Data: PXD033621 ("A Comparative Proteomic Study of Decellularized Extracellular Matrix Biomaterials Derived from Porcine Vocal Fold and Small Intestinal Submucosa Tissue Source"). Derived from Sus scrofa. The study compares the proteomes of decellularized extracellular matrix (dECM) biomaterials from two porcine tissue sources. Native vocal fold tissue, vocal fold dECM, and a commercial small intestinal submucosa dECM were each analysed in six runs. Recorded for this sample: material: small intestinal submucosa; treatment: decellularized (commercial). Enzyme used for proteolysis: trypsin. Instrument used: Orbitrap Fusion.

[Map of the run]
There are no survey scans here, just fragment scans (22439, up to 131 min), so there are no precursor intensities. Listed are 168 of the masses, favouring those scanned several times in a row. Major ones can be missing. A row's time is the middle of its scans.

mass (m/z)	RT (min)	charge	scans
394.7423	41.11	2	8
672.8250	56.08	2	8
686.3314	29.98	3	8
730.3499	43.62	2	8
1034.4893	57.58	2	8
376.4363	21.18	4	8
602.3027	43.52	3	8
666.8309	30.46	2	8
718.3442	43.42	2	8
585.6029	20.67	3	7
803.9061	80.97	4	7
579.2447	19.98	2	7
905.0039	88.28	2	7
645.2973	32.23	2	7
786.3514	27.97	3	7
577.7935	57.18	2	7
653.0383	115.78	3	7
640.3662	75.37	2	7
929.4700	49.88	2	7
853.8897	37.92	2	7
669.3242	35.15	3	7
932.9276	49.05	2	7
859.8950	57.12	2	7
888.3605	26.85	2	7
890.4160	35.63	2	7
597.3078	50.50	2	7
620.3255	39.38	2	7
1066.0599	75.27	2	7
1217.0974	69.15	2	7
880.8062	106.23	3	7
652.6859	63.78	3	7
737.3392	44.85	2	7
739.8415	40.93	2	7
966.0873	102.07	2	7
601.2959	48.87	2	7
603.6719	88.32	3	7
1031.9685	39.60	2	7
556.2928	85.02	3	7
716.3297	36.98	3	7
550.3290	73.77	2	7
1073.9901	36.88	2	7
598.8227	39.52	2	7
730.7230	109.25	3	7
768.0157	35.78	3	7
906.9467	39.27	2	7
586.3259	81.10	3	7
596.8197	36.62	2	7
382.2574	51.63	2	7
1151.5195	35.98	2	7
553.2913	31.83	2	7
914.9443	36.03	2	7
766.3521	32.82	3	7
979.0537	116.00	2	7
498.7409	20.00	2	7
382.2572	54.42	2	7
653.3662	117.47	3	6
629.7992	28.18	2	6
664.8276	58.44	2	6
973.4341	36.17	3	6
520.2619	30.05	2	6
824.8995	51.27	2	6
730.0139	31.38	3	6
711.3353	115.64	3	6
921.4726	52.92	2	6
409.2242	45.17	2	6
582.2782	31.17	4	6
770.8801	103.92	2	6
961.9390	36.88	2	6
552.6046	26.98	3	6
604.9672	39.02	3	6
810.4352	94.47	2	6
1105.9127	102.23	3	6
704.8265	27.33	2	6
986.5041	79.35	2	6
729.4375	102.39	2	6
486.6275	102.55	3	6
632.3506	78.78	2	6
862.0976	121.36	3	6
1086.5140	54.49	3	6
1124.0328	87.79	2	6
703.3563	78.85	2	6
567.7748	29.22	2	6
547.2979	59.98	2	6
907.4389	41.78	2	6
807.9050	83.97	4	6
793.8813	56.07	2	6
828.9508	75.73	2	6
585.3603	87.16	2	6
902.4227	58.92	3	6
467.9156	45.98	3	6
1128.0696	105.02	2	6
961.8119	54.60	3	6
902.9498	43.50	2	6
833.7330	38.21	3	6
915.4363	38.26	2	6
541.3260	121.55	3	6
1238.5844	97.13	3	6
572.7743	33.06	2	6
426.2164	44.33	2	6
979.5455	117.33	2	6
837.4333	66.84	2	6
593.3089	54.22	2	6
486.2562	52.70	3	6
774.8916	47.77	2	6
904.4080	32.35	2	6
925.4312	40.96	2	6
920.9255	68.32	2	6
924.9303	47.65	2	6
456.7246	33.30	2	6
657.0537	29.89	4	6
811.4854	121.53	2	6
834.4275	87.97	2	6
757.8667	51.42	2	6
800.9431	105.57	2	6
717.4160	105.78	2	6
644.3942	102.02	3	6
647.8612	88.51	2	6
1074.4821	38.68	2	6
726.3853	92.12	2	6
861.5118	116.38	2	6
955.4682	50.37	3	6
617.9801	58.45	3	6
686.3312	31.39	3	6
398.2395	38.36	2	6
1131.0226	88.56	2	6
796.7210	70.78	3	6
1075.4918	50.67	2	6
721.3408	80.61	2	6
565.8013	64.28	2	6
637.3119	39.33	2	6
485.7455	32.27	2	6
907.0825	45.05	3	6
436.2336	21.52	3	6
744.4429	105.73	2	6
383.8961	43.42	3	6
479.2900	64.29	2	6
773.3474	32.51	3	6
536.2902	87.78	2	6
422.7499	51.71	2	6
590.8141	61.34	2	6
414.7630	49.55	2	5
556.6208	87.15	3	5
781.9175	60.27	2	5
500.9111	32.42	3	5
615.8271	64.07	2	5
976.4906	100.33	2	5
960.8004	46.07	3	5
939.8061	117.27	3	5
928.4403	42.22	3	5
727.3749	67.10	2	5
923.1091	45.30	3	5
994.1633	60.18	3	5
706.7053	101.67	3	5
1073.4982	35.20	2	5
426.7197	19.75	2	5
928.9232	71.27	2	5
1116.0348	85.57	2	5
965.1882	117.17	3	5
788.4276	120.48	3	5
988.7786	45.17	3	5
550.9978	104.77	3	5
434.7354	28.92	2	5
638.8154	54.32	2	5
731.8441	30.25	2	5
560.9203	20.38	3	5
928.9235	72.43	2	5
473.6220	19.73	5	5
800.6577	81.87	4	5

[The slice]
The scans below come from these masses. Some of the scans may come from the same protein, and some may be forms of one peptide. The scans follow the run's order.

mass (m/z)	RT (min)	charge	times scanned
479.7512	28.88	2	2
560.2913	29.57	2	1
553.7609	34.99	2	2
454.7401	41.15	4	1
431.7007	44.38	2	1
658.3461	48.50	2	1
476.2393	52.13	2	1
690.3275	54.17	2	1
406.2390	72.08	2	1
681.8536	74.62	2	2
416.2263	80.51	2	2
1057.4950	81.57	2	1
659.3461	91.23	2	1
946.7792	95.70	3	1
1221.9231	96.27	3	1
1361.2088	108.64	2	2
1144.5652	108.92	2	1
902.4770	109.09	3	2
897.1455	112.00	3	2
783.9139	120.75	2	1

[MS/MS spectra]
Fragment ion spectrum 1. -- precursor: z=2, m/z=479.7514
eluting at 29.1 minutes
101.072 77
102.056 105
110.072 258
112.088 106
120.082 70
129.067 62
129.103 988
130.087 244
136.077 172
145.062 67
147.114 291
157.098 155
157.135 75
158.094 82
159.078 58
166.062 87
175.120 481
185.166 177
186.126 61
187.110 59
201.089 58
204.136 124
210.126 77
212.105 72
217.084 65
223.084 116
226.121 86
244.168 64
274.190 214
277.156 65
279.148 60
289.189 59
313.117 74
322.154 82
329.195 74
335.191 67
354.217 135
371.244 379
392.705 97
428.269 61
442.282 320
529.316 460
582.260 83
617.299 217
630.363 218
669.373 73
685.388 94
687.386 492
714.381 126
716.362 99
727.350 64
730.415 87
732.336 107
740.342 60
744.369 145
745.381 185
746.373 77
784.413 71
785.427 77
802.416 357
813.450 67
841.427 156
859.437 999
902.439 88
Match: VGN[+0.9840]GTSAPVR, near certain, 99%
Ion assignments:
| m/z | ion |
|---|---|
| 175.12 | y1 |
| 274.19 | y2 |
| 371.24 | y3 |
| 442.28 | y4 |
| 529.32 | y5 |
| 630.36 | y6 |
| 687.39 | y7 |
| 802.42 | y8 |
| 859.44 | y9 |
| 157.10 | b2 |
| 158.09 | y1-NH3 |
| 354.22 | y3-NH3 |
| 669.37 | y7-H2O |
| 335.19 | y7-H2O 2+ |
| 392.71 | y8-H2O 2+ |
| 841.43 | y9-H2O |
| 129.10 | a2 |
| 159.08 | int(GT) |
| 112.09 | imm. R-NH3 |

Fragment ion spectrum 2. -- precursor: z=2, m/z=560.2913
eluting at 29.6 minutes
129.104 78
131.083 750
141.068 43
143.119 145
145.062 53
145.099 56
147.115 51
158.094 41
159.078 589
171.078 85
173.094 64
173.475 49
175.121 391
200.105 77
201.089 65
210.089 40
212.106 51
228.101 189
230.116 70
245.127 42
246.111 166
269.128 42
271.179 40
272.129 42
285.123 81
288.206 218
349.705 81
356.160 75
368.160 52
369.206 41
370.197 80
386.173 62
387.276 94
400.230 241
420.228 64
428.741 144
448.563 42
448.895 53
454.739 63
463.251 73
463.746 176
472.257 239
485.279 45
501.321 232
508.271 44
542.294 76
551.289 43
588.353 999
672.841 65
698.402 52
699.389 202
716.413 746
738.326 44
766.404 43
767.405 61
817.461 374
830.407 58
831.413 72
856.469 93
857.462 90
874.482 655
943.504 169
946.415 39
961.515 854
Match: SASGTQSNVLR, near certain, 99%
Ion assignments:
| m/z | ion |
|---|---|
| 175.12 | y1 |
| 288.21 | y2 |
| 387.28 | y3 |
| 501.32 | y4 |
| 588.35 | y5 |
| 716.41 | y6 |
| 817.46 | y7 |
| 874.48 | y8 |
| 961.52 | y9 |
| 159.08 | b2 |
| 246.11 | b3 |
| 158.09 | y1-NH3 |
| 271.18 | y2-NH3 |
| 698.40 | y6-H2O |
| 699.39 | y6-NH3 |
| 349.71 | y6-H2O 2+ |
| 400.23 | y7-H2O 2+ |
| 856.47 | y8-H2O |
| 857.46 | y8-NH3 |
| 428.74 | y8-H2O 2+ |
| 943.50 | y9-H2O |
| 472.26 | y9-H2O 2+ |
| 508.27 | y10-NH3 2+ |
| 141.07 | b2-H2O |
| 228.10 | b3-H2O |
| 285.12 | b4-H2O |
| 386.17 | b5-H2O |
| 131.08 | a2 |
| 551.29 | prec-H2O 2+ |
| 145.06 | int(SG) |
| 212.11 | int(TQ-H2O) |
| 230.12 | int(TQ) |

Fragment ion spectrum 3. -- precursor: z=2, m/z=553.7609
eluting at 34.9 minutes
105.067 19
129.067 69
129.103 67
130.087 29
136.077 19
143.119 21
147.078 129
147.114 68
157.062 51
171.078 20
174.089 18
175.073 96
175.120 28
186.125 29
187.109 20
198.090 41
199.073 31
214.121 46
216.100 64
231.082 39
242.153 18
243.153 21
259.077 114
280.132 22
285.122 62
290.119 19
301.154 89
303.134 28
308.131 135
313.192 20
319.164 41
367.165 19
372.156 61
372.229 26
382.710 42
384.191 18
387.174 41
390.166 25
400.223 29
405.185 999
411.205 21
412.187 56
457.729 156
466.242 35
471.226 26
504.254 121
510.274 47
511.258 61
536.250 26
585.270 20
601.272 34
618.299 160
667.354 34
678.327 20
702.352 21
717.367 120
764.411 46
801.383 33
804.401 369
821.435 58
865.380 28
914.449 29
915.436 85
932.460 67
Match: SSQSVNVPC[+58.0055]K, near certain, 99%
Ion assignments:
| m/z | ion |
|---|---|
| 147.11 | y1 |
| 308.13 | y2 |
| 405.19 | y3 |
| 504.25 | y4 |
| 618.30 | y5 |
| 717.37 | y6 |
| 804.40 | y7 |
| 932.46 | y8 |
| 175.07 | b2 |
| 303.13 | b3 |
| 390.17 | b4 |
| 702.35 | b7 |
| 129.10 | y1-H2O |
| 130.09 | y1-NH3 |
| 290.12 | y2-H2O |
| 387.17 | y3-H2O |
| 601.27 | y5-NH3 |
| 914.45 | y8-H2O |
| 915.44 | y8-NH3 |
| 457.73 | y8-H2O 2+ |
| 157.06 | b2-H2O |
| 285.12 | b3-H2O |
| 372.16 | b4-H2O |
| 471.23 | b5-H2O |
| 585.27 | b6-H2O |
| 147.08 | a2 |
| 186.13 | int(VN-CO) |
| 187.11 | int(SV) |
| 198.09 | int(SQ-H2O) |
| 214.12 | int(VN) |
| 216.10 | int(SQ) |
| 231.08 | int(PC[+58.0055]-CO) |
| 259.08 | int(PC[+58.0055]) |
| 301.15 | int(SVN) |
| 313.19 | int(VNV) |
| 400.22 | int(SVNV) |

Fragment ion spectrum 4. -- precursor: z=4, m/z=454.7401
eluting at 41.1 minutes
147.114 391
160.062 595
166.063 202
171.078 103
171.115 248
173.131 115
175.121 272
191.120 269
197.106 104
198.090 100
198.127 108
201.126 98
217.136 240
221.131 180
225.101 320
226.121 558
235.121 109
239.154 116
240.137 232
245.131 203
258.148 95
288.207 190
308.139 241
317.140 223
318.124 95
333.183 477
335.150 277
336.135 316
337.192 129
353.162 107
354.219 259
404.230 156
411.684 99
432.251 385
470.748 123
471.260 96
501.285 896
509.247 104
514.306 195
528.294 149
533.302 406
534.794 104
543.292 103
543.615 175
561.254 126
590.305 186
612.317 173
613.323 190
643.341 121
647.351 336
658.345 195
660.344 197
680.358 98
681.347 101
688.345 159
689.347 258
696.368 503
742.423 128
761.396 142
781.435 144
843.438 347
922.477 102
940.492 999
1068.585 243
Match: GLQSHPQKPFYTVGEK, near certain, 99%
Ion assignments:
| m/z | ion |
|---|---|
| 147.11 | y1 |
| 333.18 | y3 |
| 432.25 | y4 |
| 533.30 | y5 |
| 696.37 | y6 |
| 843.44 | y7 |
| 940.49 | y8 |
| 470.75 | y8 2+ |
| 1068.59 | y9 |
| 534.79 | y9 2+ |
| 647.35 | y11 2+ |
| 171.12 | b2 |
| 258.15 | y2-H2O |
| 922.48 | y8-H2O |
| 590.31 | y10-NH3 2+ |
| 335.15 | int(QSH-H2O) |
| 353.16 | int(QSH) |
| 354.22 | int(PQK) |
| 501.29 | int(QKPF) |
| 509.25 | int(PFYT) |

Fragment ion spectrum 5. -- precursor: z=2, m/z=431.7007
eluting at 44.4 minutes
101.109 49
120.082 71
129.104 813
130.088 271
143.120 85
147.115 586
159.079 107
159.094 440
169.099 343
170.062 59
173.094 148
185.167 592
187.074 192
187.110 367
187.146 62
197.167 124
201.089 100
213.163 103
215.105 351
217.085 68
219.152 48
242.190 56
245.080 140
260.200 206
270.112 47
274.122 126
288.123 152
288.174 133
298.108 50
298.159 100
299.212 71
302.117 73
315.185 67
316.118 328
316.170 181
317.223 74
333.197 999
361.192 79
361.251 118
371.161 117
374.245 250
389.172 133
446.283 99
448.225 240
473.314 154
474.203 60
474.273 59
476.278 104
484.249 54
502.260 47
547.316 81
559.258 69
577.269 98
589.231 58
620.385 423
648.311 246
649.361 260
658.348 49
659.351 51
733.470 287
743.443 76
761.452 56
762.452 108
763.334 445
Match: VDAEDWK, near certain, 99%
Ion assignments:
| m/z | ion |
|---|---|
| 147.12 | y1 |
| 333.20 | y2 |
| 448.23 | y3 |
| 577.27 | y4 |
| 648.31 | y5 |
| 763.33 | y6 |
| 215.11 | b2 |
| 129.10 | y1-H2O |
| 130.09 | y1-NH3 |
| 315.19 | y2-H2O |
| 316.17 | y2-NH3 |
| 559.26 | y4-H2O |
| 187.11 | a2 |
| 298.11 | int(DAE-H2O) |
| 316.12 | int(DAE) |
| 101.11 | imm. K |
| 159.09 | imm. W |

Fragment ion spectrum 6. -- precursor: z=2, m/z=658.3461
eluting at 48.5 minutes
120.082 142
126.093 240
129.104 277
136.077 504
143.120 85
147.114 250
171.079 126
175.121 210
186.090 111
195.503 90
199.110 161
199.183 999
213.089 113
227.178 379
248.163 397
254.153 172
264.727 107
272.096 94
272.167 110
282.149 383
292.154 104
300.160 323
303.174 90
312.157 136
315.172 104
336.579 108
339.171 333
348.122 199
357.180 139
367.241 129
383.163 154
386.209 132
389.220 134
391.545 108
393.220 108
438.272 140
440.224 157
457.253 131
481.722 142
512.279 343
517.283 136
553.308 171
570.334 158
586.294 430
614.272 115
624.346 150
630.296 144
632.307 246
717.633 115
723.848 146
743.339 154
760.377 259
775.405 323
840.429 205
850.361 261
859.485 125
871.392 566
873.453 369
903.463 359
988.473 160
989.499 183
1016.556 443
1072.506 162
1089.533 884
Match: LITDLQDQNQK, near certain, 99%
Ion assignments:
| m/z | ion |
|---|---|
| 147.11 | y1 |
| 389.22 | y3 |
| 517.28 | y4 |
| 632.31 | y5 |
| 760.38 | y6 |
| 873.45 | y7 |
| 988.47 | y8 |
| 1089.53 | y9 |
| 227.18 | b2 |
| 129.10 | y1-H2O |
| 743.34 | y6-NH3 |
| 1072.51 | y9-NH3 |
| 199.18 | a2 |
| 357.18 | int(DLQ) |

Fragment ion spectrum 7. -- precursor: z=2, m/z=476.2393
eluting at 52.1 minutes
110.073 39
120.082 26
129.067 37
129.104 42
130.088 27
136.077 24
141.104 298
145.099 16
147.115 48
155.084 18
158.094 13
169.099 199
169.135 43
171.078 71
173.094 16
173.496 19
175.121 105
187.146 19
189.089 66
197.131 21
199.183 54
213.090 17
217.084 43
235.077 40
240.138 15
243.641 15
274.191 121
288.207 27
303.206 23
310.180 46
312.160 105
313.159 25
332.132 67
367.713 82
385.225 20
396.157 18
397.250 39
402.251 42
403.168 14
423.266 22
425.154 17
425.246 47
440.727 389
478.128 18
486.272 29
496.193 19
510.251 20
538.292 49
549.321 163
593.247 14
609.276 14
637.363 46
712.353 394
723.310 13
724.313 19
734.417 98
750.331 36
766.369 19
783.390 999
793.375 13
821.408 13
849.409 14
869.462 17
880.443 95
Match: APAM[+31.9898]FNIR, very likely, 90%
Ion assignments:
| m/z | ion |
|---|---|
| 175.12 | y1 |
| 288.21 | y2 |
| 402.25 | y3 |
| 549.32 | y4 |
| 712.35 | y5 |
| 783.39 | y6 |
| 880.44 | y7 |
| 440.73 | y7 2+ |
| 169.10 | b2 |
| 240.14 | b3 |
| 403.17 | b4 |
| 158.09 | y1-NH3 |
| 385.23 | y3-NH3 |
| 766.37 | y6-NH3 |
| 141.10 | a2 |
| 235.08 | int(AM[+31.9898]) |
| 332.13 | int(PAM[+31.9898]) |
| 425.15 | int(M[+31.9898]FN) |
| 496.19 | int(AM[+31.9898]FN) |
| 593.25 | int(PAM[+31.9898]FN) |
| 120.08 | imm. F |

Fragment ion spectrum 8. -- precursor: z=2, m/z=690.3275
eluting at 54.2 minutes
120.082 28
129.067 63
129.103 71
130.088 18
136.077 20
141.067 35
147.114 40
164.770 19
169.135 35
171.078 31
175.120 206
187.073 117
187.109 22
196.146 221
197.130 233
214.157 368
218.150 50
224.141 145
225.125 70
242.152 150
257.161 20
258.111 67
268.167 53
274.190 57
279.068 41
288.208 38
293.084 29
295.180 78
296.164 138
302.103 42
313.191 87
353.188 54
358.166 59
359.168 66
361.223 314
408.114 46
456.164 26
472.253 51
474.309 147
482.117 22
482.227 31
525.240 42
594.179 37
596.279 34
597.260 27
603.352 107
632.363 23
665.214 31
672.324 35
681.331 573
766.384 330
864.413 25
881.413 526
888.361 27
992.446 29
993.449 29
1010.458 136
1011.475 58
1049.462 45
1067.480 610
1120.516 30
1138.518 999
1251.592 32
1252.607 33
Match: QLAGEDM[+31.9898]EISVR, very likely, 90%
Ion assignments:
| m/z | ion |
|---|---|
| 175.12 | y1 |
| 274.19 | y2 |
| 361.22 | y3 |
| 474.31 | y4 |
| 603.35 | y5 |
| 766.38 | y6 |
| 881.41 | y7 |
| 1010.46 | y8 |
| 1067.48 | y9 |
| 1138.52 | y10 |
| 1251.59 | y11 |
| 242.15 | b2 |
| 313.19 | b3 |
| 257.16 | y2-NH3 |
| 992.45 | y8-H2O |
| 1049.46 | y9-H2O |
| 525.24 | y9-H2O 2+ |
| 1120.52 | y10-H2O |
| 224.14 | b2-H2O |
| 225.13 | b2-NH3 |
| 295.18 | b3-H2O |
| 296.16 | b3-NH3 |
| 353.19 | b4-NH3 |
| 482.23 | b5-NH3 |
| 596.28 | b6-H2O |
| 597.26 | b6-NH3 |
| 214.16 | a2 |
| 681.33 | prec-H2O 2+ |
| 129.07 | int(AG) |
| 187.07 | int(GE) |
| 187.11 | int(SV) |
| 258.11 | int(AGE) |
| 279.07 | int(DM[+31.9898]) |
| 293.08 | int(M[+31.9898]E) |
| 302.10 | int(GED) |
| 408.11 | int(EDM[+31.9898]) |
| 993.45 | y8-H2O isotope |

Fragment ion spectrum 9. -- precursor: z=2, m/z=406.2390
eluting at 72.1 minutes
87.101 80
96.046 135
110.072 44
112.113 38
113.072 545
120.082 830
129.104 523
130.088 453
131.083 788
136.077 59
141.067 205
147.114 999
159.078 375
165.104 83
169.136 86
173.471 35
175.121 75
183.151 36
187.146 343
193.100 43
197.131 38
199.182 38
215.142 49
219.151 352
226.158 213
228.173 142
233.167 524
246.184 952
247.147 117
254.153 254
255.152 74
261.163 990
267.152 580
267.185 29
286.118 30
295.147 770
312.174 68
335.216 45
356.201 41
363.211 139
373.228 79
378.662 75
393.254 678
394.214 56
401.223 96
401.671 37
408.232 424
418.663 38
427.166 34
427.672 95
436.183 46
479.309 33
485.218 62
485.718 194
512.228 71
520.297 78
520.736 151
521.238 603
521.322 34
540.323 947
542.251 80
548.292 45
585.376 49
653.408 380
Match: GTLFFVK, near certain, 98%
Ion assignments:
| m/z | ion |
|---|---|
| 147.11 | y1 |
| 246.18 | y2 |
| 393.25 | y3 |
| 540.32 | y4 |
| 653.41 | y5 |
| 159.08 | b2 |
| 129.10 | y1-H2O |
| 130.09 | y1-NH3 |
| 228.17 | y2-H2O |
| 141.07 | b2-H2O |
| 254.15 | b3-H2O |
| 401.22 | b4-H2O |
| 548.29 | b5-H2O |
| 131.08 | a2 |
| 187.15 | int(TL-CO) |
| 197.13 | int(TL-H2O) |
| 215.14 | int(TL) |
| 219.15 | int(FV-CO) |
| 233.17 | int(LF-CO) |
| 247.15 | int(FV) |
| 261.16 | int(LF) |
| 267.15 | int(FF-CO) |
| 295.15 | int(FF) |
| 394.21 | int(FFV) |
| 408.23 | int(LFF) |
| 120.08 | imm. F |

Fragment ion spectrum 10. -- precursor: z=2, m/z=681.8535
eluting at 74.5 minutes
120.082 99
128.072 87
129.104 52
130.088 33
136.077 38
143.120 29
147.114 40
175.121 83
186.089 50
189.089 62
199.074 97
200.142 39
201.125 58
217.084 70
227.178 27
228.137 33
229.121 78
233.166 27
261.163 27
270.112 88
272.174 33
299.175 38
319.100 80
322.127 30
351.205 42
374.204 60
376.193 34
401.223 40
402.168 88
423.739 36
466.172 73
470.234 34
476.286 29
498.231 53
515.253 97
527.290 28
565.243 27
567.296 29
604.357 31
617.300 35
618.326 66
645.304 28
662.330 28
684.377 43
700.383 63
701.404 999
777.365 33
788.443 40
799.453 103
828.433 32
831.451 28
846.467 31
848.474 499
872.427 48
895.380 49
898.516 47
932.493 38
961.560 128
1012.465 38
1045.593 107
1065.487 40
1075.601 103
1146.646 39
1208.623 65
Match: DTANLFPQTSLR, near certain, 99%
Ion assignments:
| m/z | ion |
|---|---|
| 175.12 | y1 |
| 476.29 | y4 |
| 701.40 | y6 |
| 351.21 | y6 2+ |
| 848.47 | y7 |
| 961.56 | y8 |
| 1075.60 | y9 |
| 1146.65 | y10 |
| 217.08 | b2 |
| 402.17 | b4 |
| 515.25 | b5 |
| 684.38 | y6-NH3 |
| 831.45 | y7-NH3 |
| 199.07 | b2-H2O |
| 270.11 | b3-H2O |
| 498.23 | b5-NH3 |
| 189.09 | a2 |
| 186.09 | int(AN) |
| 200.14 | int(NL-CO) |
| 201.13 | int(SL) |
| 228.14 | int(NL) |
| 233.17 | int(LF-CO) |
| 261.16 | int(LF) |
| 299.18 | int(ANL) |
| 527.29 | int(PQTSL) |
| 120.08 | imm. F |

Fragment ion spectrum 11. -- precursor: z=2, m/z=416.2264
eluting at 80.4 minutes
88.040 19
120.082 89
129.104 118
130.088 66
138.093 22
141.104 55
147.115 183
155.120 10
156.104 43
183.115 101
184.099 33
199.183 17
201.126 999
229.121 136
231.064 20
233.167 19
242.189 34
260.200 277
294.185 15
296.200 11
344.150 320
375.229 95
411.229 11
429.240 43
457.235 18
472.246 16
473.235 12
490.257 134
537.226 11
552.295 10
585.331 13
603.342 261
Match: DLLDDLK, very likely, 85%
Ion assignments:
| m/z | ion |
|---|---|
| 147.12 | y1 |
| 260.20 | y2 |
| 375.23 | y3 |
| 490.26 | y4 |
| 603.34 | y5 |
| 229.12 | b2 |
| 457.24 | b4 |
| 129.10 | y1-H2O |
| 130.09 | y1-NH3 |
| 242.19 | y2-H2O |
| 472.25 | y4-H2O |
| 473.24 | y4-NH3 |
| 585.33 | y5-H2O |
| 88.04 | a1 |
| 201.13 | a2 |
| 429.24 | a4 |
| 231.06 | int(DD) |
| 344.15 | int(LDD) |

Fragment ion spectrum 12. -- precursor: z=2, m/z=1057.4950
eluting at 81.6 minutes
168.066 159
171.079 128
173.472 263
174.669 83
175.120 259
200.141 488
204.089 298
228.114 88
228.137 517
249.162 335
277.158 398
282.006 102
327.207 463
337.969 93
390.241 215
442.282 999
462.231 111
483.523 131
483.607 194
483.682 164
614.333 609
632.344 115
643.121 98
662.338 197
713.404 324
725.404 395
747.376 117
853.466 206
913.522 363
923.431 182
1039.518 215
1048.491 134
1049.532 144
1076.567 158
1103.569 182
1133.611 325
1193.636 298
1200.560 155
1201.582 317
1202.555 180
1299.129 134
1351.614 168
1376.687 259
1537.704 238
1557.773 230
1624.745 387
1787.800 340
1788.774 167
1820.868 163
Match: NIVYSC[+58.0055]NEGYSLVGDPVAR, near certain, 99%
Ion assignments:
| m/z | ion |
|---|---|
| 175.12 | y1 |
| 442.28 | y4 |
| 614.33 | y6 |
| 713.40 | y7 |
| 913.52 | y9 |
| 1076.57 | y10 |
| 1133.61 | y11 |
| 1376.69 | y13 |
| 1537.70 | y14 |
| 1624.75 | y15 |
| 1787.80 | y16 |
| 228.14 | b2 |
| 327.21 | b3 |
| 200.14 | a2 |
| 1048.49 | prec-H2O 2+ |

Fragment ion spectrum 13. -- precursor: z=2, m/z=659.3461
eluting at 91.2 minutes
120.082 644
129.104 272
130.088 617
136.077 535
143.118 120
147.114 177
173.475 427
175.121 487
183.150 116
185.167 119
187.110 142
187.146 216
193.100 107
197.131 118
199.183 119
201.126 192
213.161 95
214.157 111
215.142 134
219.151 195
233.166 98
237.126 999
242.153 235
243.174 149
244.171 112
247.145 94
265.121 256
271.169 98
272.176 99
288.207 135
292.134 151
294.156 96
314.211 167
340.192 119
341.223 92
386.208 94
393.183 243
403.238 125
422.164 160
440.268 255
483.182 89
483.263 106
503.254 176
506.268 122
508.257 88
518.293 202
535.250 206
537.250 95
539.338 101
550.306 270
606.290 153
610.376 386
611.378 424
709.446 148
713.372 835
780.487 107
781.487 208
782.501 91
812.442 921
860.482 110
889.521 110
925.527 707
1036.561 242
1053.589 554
Match: TYQLVYFLDR, near certain, 99%
Ion assignments:
| m/z | ion |
|---|---|
| 175.12 | y1 |
| 403.24 | y3 |
| 550.31 | y4 |
| 713.37 | y5 |
| 812.44 | y6 |
| 925.53 | y7 |
| 1053.59 | y8 |
| 265.12 | b2 |
| 393.18 | b3 |
| 506.27 | b4 |
| 386.21 | y3-NH3 |
| 1036.56 | y8-NH3 |
| 518.29 | y8-H2O 2+ |
| 237.13 | a2 |
| 185.17 | int(LV-CO) |
| 213.16 | int(LV) |
| 214.16 | int(QL-CO) |
| 242.15 | int(QL) |
| 292.13 | int(YQ) |
| 341.22 | int(QLV) |
| 120.08 | imm. F |
| 136.08 | imm. Y |

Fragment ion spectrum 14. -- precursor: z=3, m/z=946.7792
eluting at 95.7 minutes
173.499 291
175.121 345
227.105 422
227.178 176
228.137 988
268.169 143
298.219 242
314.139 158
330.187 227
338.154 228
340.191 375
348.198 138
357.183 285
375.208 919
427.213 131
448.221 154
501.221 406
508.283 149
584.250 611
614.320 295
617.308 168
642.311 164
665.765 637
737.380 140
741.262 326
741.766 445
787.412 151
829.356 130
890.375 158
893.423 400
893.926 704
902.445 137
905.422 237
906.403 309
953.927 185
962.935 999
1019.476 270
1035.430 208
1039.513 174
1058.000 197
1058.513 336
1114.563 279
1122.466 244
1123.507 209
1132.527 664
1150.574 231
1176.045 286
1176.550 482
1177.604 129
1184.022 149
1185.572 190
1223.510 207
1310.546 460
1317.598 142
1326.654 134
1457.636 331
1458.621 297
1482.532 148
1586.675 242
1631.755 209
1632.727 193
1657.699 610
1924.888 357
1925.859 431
Match: LNFLSPELPAVAEFSTSETM[+31.9898]GHSADR, very likely, 90%
Ion assignments:
| m/z | ion |
|---|---|
| 175.12 | y1 |
| 448.22 | y4 |
| 642.31 | y6 |
| 1035.43 | y9 |
| 1122.47 | y10 |
| 1223.51 | y11 |
| 1310.55 | y12 |
| 1657.70 | y15 |
| 829.36 | y15 2+ |
| 962.94 | y18 2+ |
| 1019.48 | y19 2+ |
| 1132.53 | y21 2+ |
| 1176.05 | y22 2+ |
| 228.14 | b2 |
| 375.21 | b3 |
| 953.93 | y18-H2O 2+ |
| 268.17 | int(PAV) |
| 314.14 | int(SPE) |
| 330.19 | int(FLS-H2O) |
| 340.19 | int(PEL) |
| 348.20 | int(FLS) |
| 508.28 | int(PELPA) |
| 1176.55 | y22 2+ isotope |

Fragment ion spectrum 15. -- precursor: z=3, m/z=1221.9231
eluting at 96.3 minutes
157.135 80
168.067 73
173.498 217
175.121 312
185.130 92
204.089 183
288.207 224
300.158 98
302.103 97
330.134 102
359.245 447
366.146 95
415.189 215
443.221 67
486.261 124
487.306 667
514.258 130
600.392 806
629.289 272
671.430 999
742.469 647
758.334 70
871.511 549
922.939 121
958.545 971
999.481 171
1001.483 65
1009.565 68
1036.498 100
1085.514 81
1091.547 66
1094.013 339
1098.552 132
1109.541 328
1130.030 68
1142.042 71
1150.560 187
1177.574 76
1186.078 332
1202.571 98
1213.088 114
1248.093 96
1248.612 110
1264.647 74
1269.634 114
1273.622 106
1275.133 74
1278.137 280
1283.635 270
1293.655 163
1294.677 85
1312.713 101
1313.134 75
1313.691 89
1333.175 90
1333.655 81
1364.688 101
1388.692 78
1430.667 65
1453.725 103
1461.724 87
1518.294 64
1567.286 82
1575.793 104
Match: LADDVDLEQVANETHGHVGADLAALC[+47.9847]SEAALQAIR, very likely, 90%
Ion assignments:
| m/z | ion |
|---|---|
| 175.12 | y1 |
| 288.21 | y2 |
| 359.25 | y3 |
| 487.31 | y4 |
| 600.39 | y5 |
| 671.43 | y6 |
| 742.47 | y7 |
| 871.51 | y8 |
| 958.55 | y9 |
| 1109.54 | y10 |
| 1293.66 | y12 |
| 1333.18 | y26 2+ |
| 1461.72 | y28 2+ |
| 185.13 | b2 |
| 300.16 | b3 |
| 415.19 | b4 |
| 514.26 | b5 |
| 629.29 | b6 |
| 999.48 | b9 |
| 1098.55 | b10 |
| 1283.64 | b12 |
| 922.94 | b17 2+ |
| 1036.50 | b20 2+ |
| 1094.01 | b21 2+ |
| 1150.56 | b22 2+ |
| 1186.08 | b23 2+ |
| 1278.14 | b25 2+ |
| 1575.79 | y15-NH3 |
| 1275.13 | y25-NH3 2+ |
| 1388.69 | y27-NH3 2+ |
| 1085.51 | b21-NH3 2+ |
| 1142.04 | b22-NH3 2+ |
| 1177.57 | b23-NH3 2+ |
| 1213.09 | b24-NH3 2+ |
| 1269.63 | b25-NH3 2+ |
| 157.14 | a2 |
| 486.26 | a5 |
| 302.10 | int(ADD) |
| 330.13 | int(DDV) |
| 443.22 | int(DVDL) |

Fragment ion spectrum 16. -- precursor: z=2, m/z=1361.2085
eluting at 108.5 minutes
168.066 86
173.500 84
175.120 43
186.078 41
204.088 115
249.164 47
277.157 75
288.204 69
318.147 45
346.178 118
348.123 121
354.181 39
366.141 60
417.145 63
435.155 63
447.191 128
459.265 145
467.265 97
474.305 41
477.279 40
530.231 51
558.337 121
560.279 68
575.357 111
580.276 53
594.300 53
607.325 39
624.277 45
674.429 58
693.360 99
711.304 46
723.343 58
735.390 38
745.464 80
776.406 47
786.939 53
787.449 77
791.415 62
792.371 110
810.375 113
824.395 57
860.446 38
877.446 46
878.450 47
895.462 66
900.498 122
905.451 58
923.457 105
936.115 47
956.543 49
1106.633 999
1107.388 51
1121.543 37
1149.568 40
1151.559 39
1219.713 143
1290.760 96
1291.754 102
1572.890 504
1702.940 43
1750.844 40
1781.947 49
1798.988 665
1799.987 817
Match: YLVW[+31.9898]ESLPEPGQAIPTYAVTSVLR, very likely, 85%
Ion assignments:
| m/z | ion |
|---|---|
| 175.12 | y1 |
| 288.20 | y2 |
| 474.31 | y4 |
| 575.36 | y5 |
| 674.43 | y6 |
| 745.46 | y7 |
| 1106.63 | y10 |
| 1219.71 | y11 |
| 1290.76 | y12 |
| 1572.89 | y15 |
| 786.94 | y15 2+ |
| 1798.99 | y17 |
| 956.54 | y18 2+ |
| 277.16 | b2 |
| 594.30 | b4 |
| 723.34 | b5 |
| 810.38 | b6 |
| 923.46 | b7 |
| 1149.57 | b9 |
| 558.34 | y5-NH3 |
| 1781.95 | y17-NH3 |
| 792.37 | b6-H2O |
| 905.45 | b7-H2O |
| 249.16 | a2 |
| 895.46 | a7 |
| 318.15 | int(VW[+31.9898]) |
| 348.12 | int(W[+31.9898]E) |
| 354.18 | int(PGQA) |
| 417.15 | int(W[+31.9898]ES-H2O) |
| 435.16 | int(W[+31.9898]ES) |
| 447.19 | int(VW[+31.9898]E) |
| 467.27 | int(PGQAI) |
| 560.28 | int(LVW[+31.9898]E) |
| 580.28 | int(PEPGQA) |
| 1291.75 | y12 isotope |
| 1799.99 | y17 isotope |

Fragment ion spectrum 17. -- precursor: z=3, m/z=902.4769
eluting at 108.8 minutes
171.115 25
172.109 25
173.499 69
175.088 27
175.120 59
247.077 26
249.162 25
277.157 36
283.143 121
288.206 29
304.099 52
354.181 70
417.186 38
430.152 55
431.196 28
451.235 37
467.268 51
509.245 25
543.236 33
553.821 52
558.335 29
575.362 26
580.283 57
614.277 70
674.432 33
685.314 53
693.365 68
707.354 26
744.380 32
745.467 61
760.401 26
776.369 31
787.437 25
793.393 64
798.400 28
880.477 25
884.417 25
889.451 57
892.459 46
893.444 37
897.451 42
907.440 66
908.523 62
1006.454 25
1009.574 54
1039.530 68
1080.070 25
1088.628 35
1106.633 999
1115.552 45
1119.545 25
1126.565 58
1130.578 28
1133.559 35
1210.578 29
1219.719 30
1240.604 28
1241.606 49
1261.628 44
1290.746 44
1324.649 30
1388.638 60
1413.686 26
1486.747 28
Against scan 16, this peptide measures about 15.99 Da lighter. Recurring here: that scan's y1, y2, y5, y6, y7, y10, y11 and y12. Shifted by that mass: scan 16's b5 to 707.35, b9 to 1133.56.
Match: YLVW[+15.9949]ESLPEPGQAIPTYAVTSVLR, likely, 70%
Ion assignments:
| m/z | ion |
|---|---|
| 175.12 | y1 |
| 288.21 | y2 |
| 575.36 | y5 |
| 674.43 | y6 |
| 745.47 | y7 |
| 908.52 | y8 |
| 1009.57 | y9 |
| 1106.63 | y10 |
| 553.82 | y10 2+ |
| 1219.72 | y11 |
| 1290.75 | y12 |
| 277.16 | b2 |
| 707.35 | b5 |
| 1133.56 | b9 |
| 1486.75 | b13 |
| 558.34 | y5-NH3 |
| 1088.63 | y10-H2O |
| 776.37 | b6-H2O |
| 889.45 | b7-H2O |
| 1115.55 | b9-H2O |
| 249.16 | a2 |
| 171.12 | int(AV) |
| 283.14 | int(PGQ) |
| 354.18 | int(PGQA) |
| 431.20 | int(VW[+15.9949]E) |
| 467.27 | int(PGQAI) |

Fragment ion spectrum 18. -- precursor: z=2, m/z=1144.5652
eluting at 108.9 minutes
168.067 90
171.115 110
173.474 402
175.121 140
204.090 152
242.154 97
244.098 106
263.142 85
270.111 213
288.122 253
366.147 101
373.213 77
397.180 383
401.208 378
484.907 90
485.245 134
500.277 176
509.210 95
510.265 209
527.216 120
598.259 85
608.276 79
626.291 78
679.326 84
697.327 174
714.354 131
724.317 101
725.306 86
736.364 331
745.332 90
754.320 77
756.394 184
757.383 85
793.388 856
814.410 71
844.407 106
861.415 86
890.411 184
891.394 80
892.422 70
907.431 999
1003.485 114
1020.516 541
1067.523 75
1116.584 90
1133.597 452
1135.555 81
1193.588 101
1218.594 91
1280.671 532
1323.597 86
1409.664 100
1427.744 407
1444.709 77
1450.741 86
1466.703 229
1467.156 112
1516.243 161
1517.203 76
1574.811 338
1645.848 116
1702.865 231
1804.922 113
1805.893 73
Match: AVANETGAFFFLINGPEIM[+31.9898]SK, very likely, 90%
Ion assignments:
| m/z | ion |
|---|---|
| 397.18 | y3 |
| 510.27 | y4 |
| 736.36 | y6 |
| 793.39 | y7 |
| 907.43 | y8 |
| 1020.52 | y9 |
| 1133.60 | y10 |
| 1280.67 | y11 |
| 1427.74 | y12 |
| 1574.81 | y13 |
| 1645.85 | y14 |
| 1702.87 | y15 |
| 171.12 | b2 |
| 242.15 | b3 |
| 485.25 | b5 |
| 714.35 | b8 |
| 861.42 | b9 |
| 890.41 | y8-NH3 |
| 1003.49 | y9-NH3 |
| 1116.58 | y10-NH3 |
| 626.29 | b7-NH3 |
| 697.33 | b8-NH3 |
| 244.10 | int(NE) |
| 270.11 | int(ETG-H2O) |
| 288.12 | int(ETG) |

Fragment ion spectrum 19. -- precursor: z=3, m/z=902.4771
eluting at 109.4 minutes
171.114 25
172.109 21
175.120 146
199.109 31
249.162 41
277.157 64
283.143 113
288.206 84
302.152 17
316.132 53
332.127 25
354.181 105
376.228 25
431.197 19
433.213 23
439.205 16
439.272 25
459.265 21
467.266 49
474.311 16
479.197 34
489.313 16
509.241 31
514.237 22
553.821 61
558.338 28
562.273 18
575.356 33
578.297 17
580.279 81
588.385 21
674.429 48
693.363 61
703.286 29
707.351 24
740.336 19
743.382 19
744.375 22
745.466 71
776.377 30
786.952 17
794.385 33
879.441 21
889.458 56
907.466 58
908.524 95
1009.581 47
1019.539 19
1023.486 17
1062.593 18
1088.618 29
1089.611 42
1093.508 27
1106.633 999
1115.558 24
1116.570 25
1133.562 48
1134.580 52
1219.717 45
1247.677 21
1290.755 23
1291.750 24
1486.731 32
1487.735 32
Against scan 16, the neutral mass is about 15.99 Da lighter. Shared peaks include scan 16's y4, y5, y6, y7, y10, y11, y12 and y15 2+. Shifted by that mass: scan 16's b4 to 578.30, b5 to 707.35, b6 to 794.39, b7 to 907.47, b9 to 1133.56.
Match: YLVW[+15.9949]ESLPEPGQAIPTYAVTSVLR, very likely, 90%
Ion assignments:
| m/z | ion |
|---|---|
| 175.12 | y1 |
| 288.21 | y2 |
| 474.31 | y4 |
| 575.36 | y5 |
| 674.43 | y6 |
| 745.47 | y7 |
| 908.52 | y8 |
| 1009.58 | y9 |
| 1106.63 | y10 |
| 553.82 | y10 2+ |
| 1219.72 | y11 |
| 1290.76 | y12 |
| 786.95 | y15 2+ |
| 277.16 | b2 |
| 376.23 | b3 |
| 578.30 | b4 |
| 707.35 | b5 |
| 794.39 | b6 |
| 907.47 | b7 |
| 1133.56 | b9 |
| 1486.73 | b13 |
| 558.34 | y5-NH3 |
| 1088.62 | y10-H2O |
| 1089.61 | y10-NH3 |
| 776.38 | b6-H2O |
| 889.46 | b7-H2O |
| 1115.56 | b9-H2O |
| 249.16 | a2 |
| 171.11 | int(AV) |
| 199.11 | int(PT) |
| 283.14 | int(PGQ) |
| 302.15 | int(VW[+15.9949]) |
| 332.13 | int(W[+15.9949]E) |
| 354.18 | int(PGQA) |
| 431.20 | int(VW[+15.9949]E) |
| 433.21 | int(PTYA) |
| 467.27 | int(PGQAI) |
| 509.24 | int(PEPGQ) |
| 580.28 | int(PEPGQA) |
| 1116.57 | b9-H2O isotope |
| 1291.75 | y12 isotope |
| 1487.74 | b13 isotope |

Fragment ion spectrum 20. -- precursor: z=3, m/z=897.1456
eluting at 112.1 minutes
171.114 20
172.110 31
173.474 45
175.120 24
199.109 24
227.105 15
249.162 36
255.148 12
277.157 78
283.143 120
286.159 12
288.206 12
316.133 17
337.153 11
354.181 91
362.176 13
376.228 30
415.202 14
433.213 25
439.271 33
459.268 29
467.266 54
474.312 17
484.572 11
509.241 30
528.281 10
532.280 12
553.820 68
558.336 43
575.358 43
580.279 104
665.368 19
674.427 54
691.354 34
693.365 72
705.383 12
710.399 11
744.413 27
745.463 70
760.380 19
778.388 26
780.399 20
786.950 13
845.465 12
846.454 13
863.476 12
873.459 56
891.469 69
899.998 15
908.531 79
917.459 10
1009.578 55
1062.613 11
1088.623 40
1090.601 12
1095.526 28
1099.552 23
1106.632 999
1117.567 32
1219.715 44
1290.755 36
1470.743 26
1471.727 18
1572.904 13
Compared with scan 19, this peptide measures about 15.99 Da lighter. Recurring here: that scan's y7, y8, y9, y10, y10 2+, y11, y12 and y15 2+. Shifted by that mass: that scan's b5 to 691.35, b6 to 778.39, b7 to 891.47, b9 to 1117.57, b13 to 1470.74.
Match: YLVWESLPEPGQAIPTYAVTSVLR, near certain, 99%
Ion assignments:
| m/z | ion |
|---|---|
| 175.12 | y1 |
| 288.21 | y2 |
| 474.31 | y4 |
| 575.36 | y5 |
| 674.43 | y6 |
| 745.46 | y7 |
| 908.53 | y8 |
| 1009.58 | y9 |
| 1106.63 | y10 |
| 553.82 | y10 2+ |
| 1219.72 | y11 |
| 1290.76 | y12 |
| 1572.90 | y15 |
| 786.95 | y15 2+ |
| 900.00 | y17 2+ |
| 277.16 | b2 |
| 376.23 | b3 |
| 691.35 | b5 |
| 778.39 | b6 |
| 891.47 | b7 |
| 1117.57 | b9 |
| 1470.74 | b13 |
| 558.34 | y5-NH3 |
| 1088.62 | y10-H2O |
| 760.38 | b6-H2O |
| 873.46 | b7-H2O |
| 1099.55 | b9-H2O |
| 249.16 | a2 |
| 863.48 | a7 |
| 171.11 | int(AV) |
| 199.11 | int(PT) |
| 227.11 | int(PE) |
| 283.14 | int(PGQ) |
| 286.16 | int(VW) |
| 316.13 | int(WE) |
| 354.18 | int(PGQA) |
| 362.18 | int(PTY) |
| 415.20 | int(VWE) |
| 433.21 | int(PTYA) |
| 467.27 | int(PGQAI) |
| 509.24 | int(PEPGQ) |
| 532.28 | int(PTYAV) |
| 580.28 | int(PEPGQA) |

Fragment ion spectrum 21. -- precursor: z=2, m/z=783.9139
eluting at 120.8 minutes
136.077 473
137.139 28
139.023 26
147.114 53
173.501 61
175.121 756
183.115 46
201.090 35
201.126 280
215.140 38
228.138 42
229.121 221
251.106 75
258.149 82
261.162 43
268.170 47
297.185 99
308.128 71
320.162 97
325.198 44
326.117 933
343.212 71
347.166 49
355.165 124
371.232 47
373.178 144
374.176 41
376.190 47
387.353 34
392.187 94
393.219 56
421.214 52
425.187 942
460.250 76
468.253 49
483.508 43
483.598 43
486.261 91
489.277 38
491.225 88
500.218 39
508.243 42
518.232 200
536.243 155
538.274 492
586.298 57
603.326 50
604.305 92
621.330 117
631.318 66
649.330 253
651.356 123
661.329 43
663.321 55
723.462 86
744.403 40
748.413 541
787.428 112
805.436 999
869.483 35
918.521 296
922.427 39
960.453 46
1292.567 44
Match: DLYSGLIGPLIVC[+47.9847]R, very likely, 90%
Ion assignments:
| m/z | ion |
|---|---|
| 175.12 | y1 |
| 326.12 | y2 |
| 425.19 | y3 |
| 538.27 | y4 |
| 651.36 | y5 |
| 748.41 | y6 |
| 805.44 | y7 |
| 918.52 | y8 |
| 229.12 | b2 |
| 392.19 | b3 |
| 536.24 | b5 |
| 649.33 | b6 |
| 374.18 | b3-H2O |
| 518.23 | b5-H2O |
| 631.32 | b6-H2O |
| 744.40 | b7-H2O |
| 201.13 | a2 |
| 508.24 | a5 |
| 621.33 | a6 |
| 251.11 | int(YS) |
| 258.15 | int(SGL) |
| 268.17 | int(IGP) |
| 308.13 | int(YSG) |
| 371.23 | int(SGLI) |
| 421.21 | int(LYSG) |
| 136.08 | imm. Y |

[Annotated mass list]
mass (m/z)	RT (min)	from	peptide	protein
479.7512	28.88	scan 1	VGN[+0.9840]GTSAPVR	DCPS
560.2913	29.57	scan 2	SASGTQSNVLR	C7
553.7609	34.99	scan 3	SSQSVNVPC[+58.0055]K	IgM (A0A480QMR6)
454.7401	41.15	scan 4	GLQSHPQKPFYTVGEK	C7
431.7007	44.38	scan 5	VDAEDWK	IgM (A0A480QMR6)
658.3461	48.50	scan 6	LITDLQDQNQK	KIF5B
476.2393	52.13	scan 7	APAM[+31.9898]FNIR	RPS3A
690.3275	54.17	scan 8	QLAGEDM[+31.9898]EISVR	CAPN1
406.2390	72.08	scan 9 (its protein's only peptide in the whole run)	GTLFFVK	Kazal-like domain-containing protein (A0A8D2CGM1) (rests on one peptide)
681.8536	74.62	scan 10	DTANLFPQTSLR	Ceruloplasmin (I3VKE6)
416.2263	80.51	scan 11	DLLDDLK	-
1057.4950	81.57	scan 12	NIVYSC[+58.0055]NEGYSLVGDPVAR	C7
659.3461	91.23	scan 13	TYQLVYFLDR	RNPEP
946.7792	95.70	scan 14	LNFLSPELPAVAEFSTSETM[+31.9898]GHSADR	HADHB
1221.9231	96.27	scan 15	LADDVDLEQVANETHGHVGADLAALC[+47.9847]SEAALQAIR	VCP
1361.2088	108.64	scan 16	YLVW[+31.9898]ESLPEPGQAIPTYAVTSVLR	IgM (A0A480QMR6)
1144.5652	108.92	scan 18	AVANETGAFFFLINGPEIM[+31.9898]SK	VCP
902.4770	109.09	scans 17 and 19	YLVW[+15.9949]ESLPEPGQAIPTYAVTSVLR	IgM (A0A480QMR6)
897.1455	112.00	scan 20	YLVWESLPEPGQAIPTYAVTSVLR	IgM (A0A480QMR6)
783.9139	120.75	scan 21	DLYSGLIGPLIVC[+47.9847]R	Ceruloplasmin (I3VKE6)

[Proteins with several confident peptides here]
- Scans 2, 4 and 12: 3 peptides of Complement component C7 (C7, Q9TUQ3). These scans cover residues 362-372, 594-612 and 639-654 of its 843 residues.
- Scans 3, 5, 16, 19 and 20: 3 peptides of IgM (A0A480QMR6). These scans cover residues 130-139 and 304-334 of its 381 residues. Scan 17 may belong here too.
- Scans 10 and 21: 2 peptides of Ceruloplasmin (I3VKE6). These scans cover residues 673-684 and 888-901 of its 1100 residues.
- Scans 15 and 18: 2 peptides of Transitional endoplasmic reticulum ATPase (VCP, P03974). These scans cover residues 257-277 and 390-424 of its 806 residues.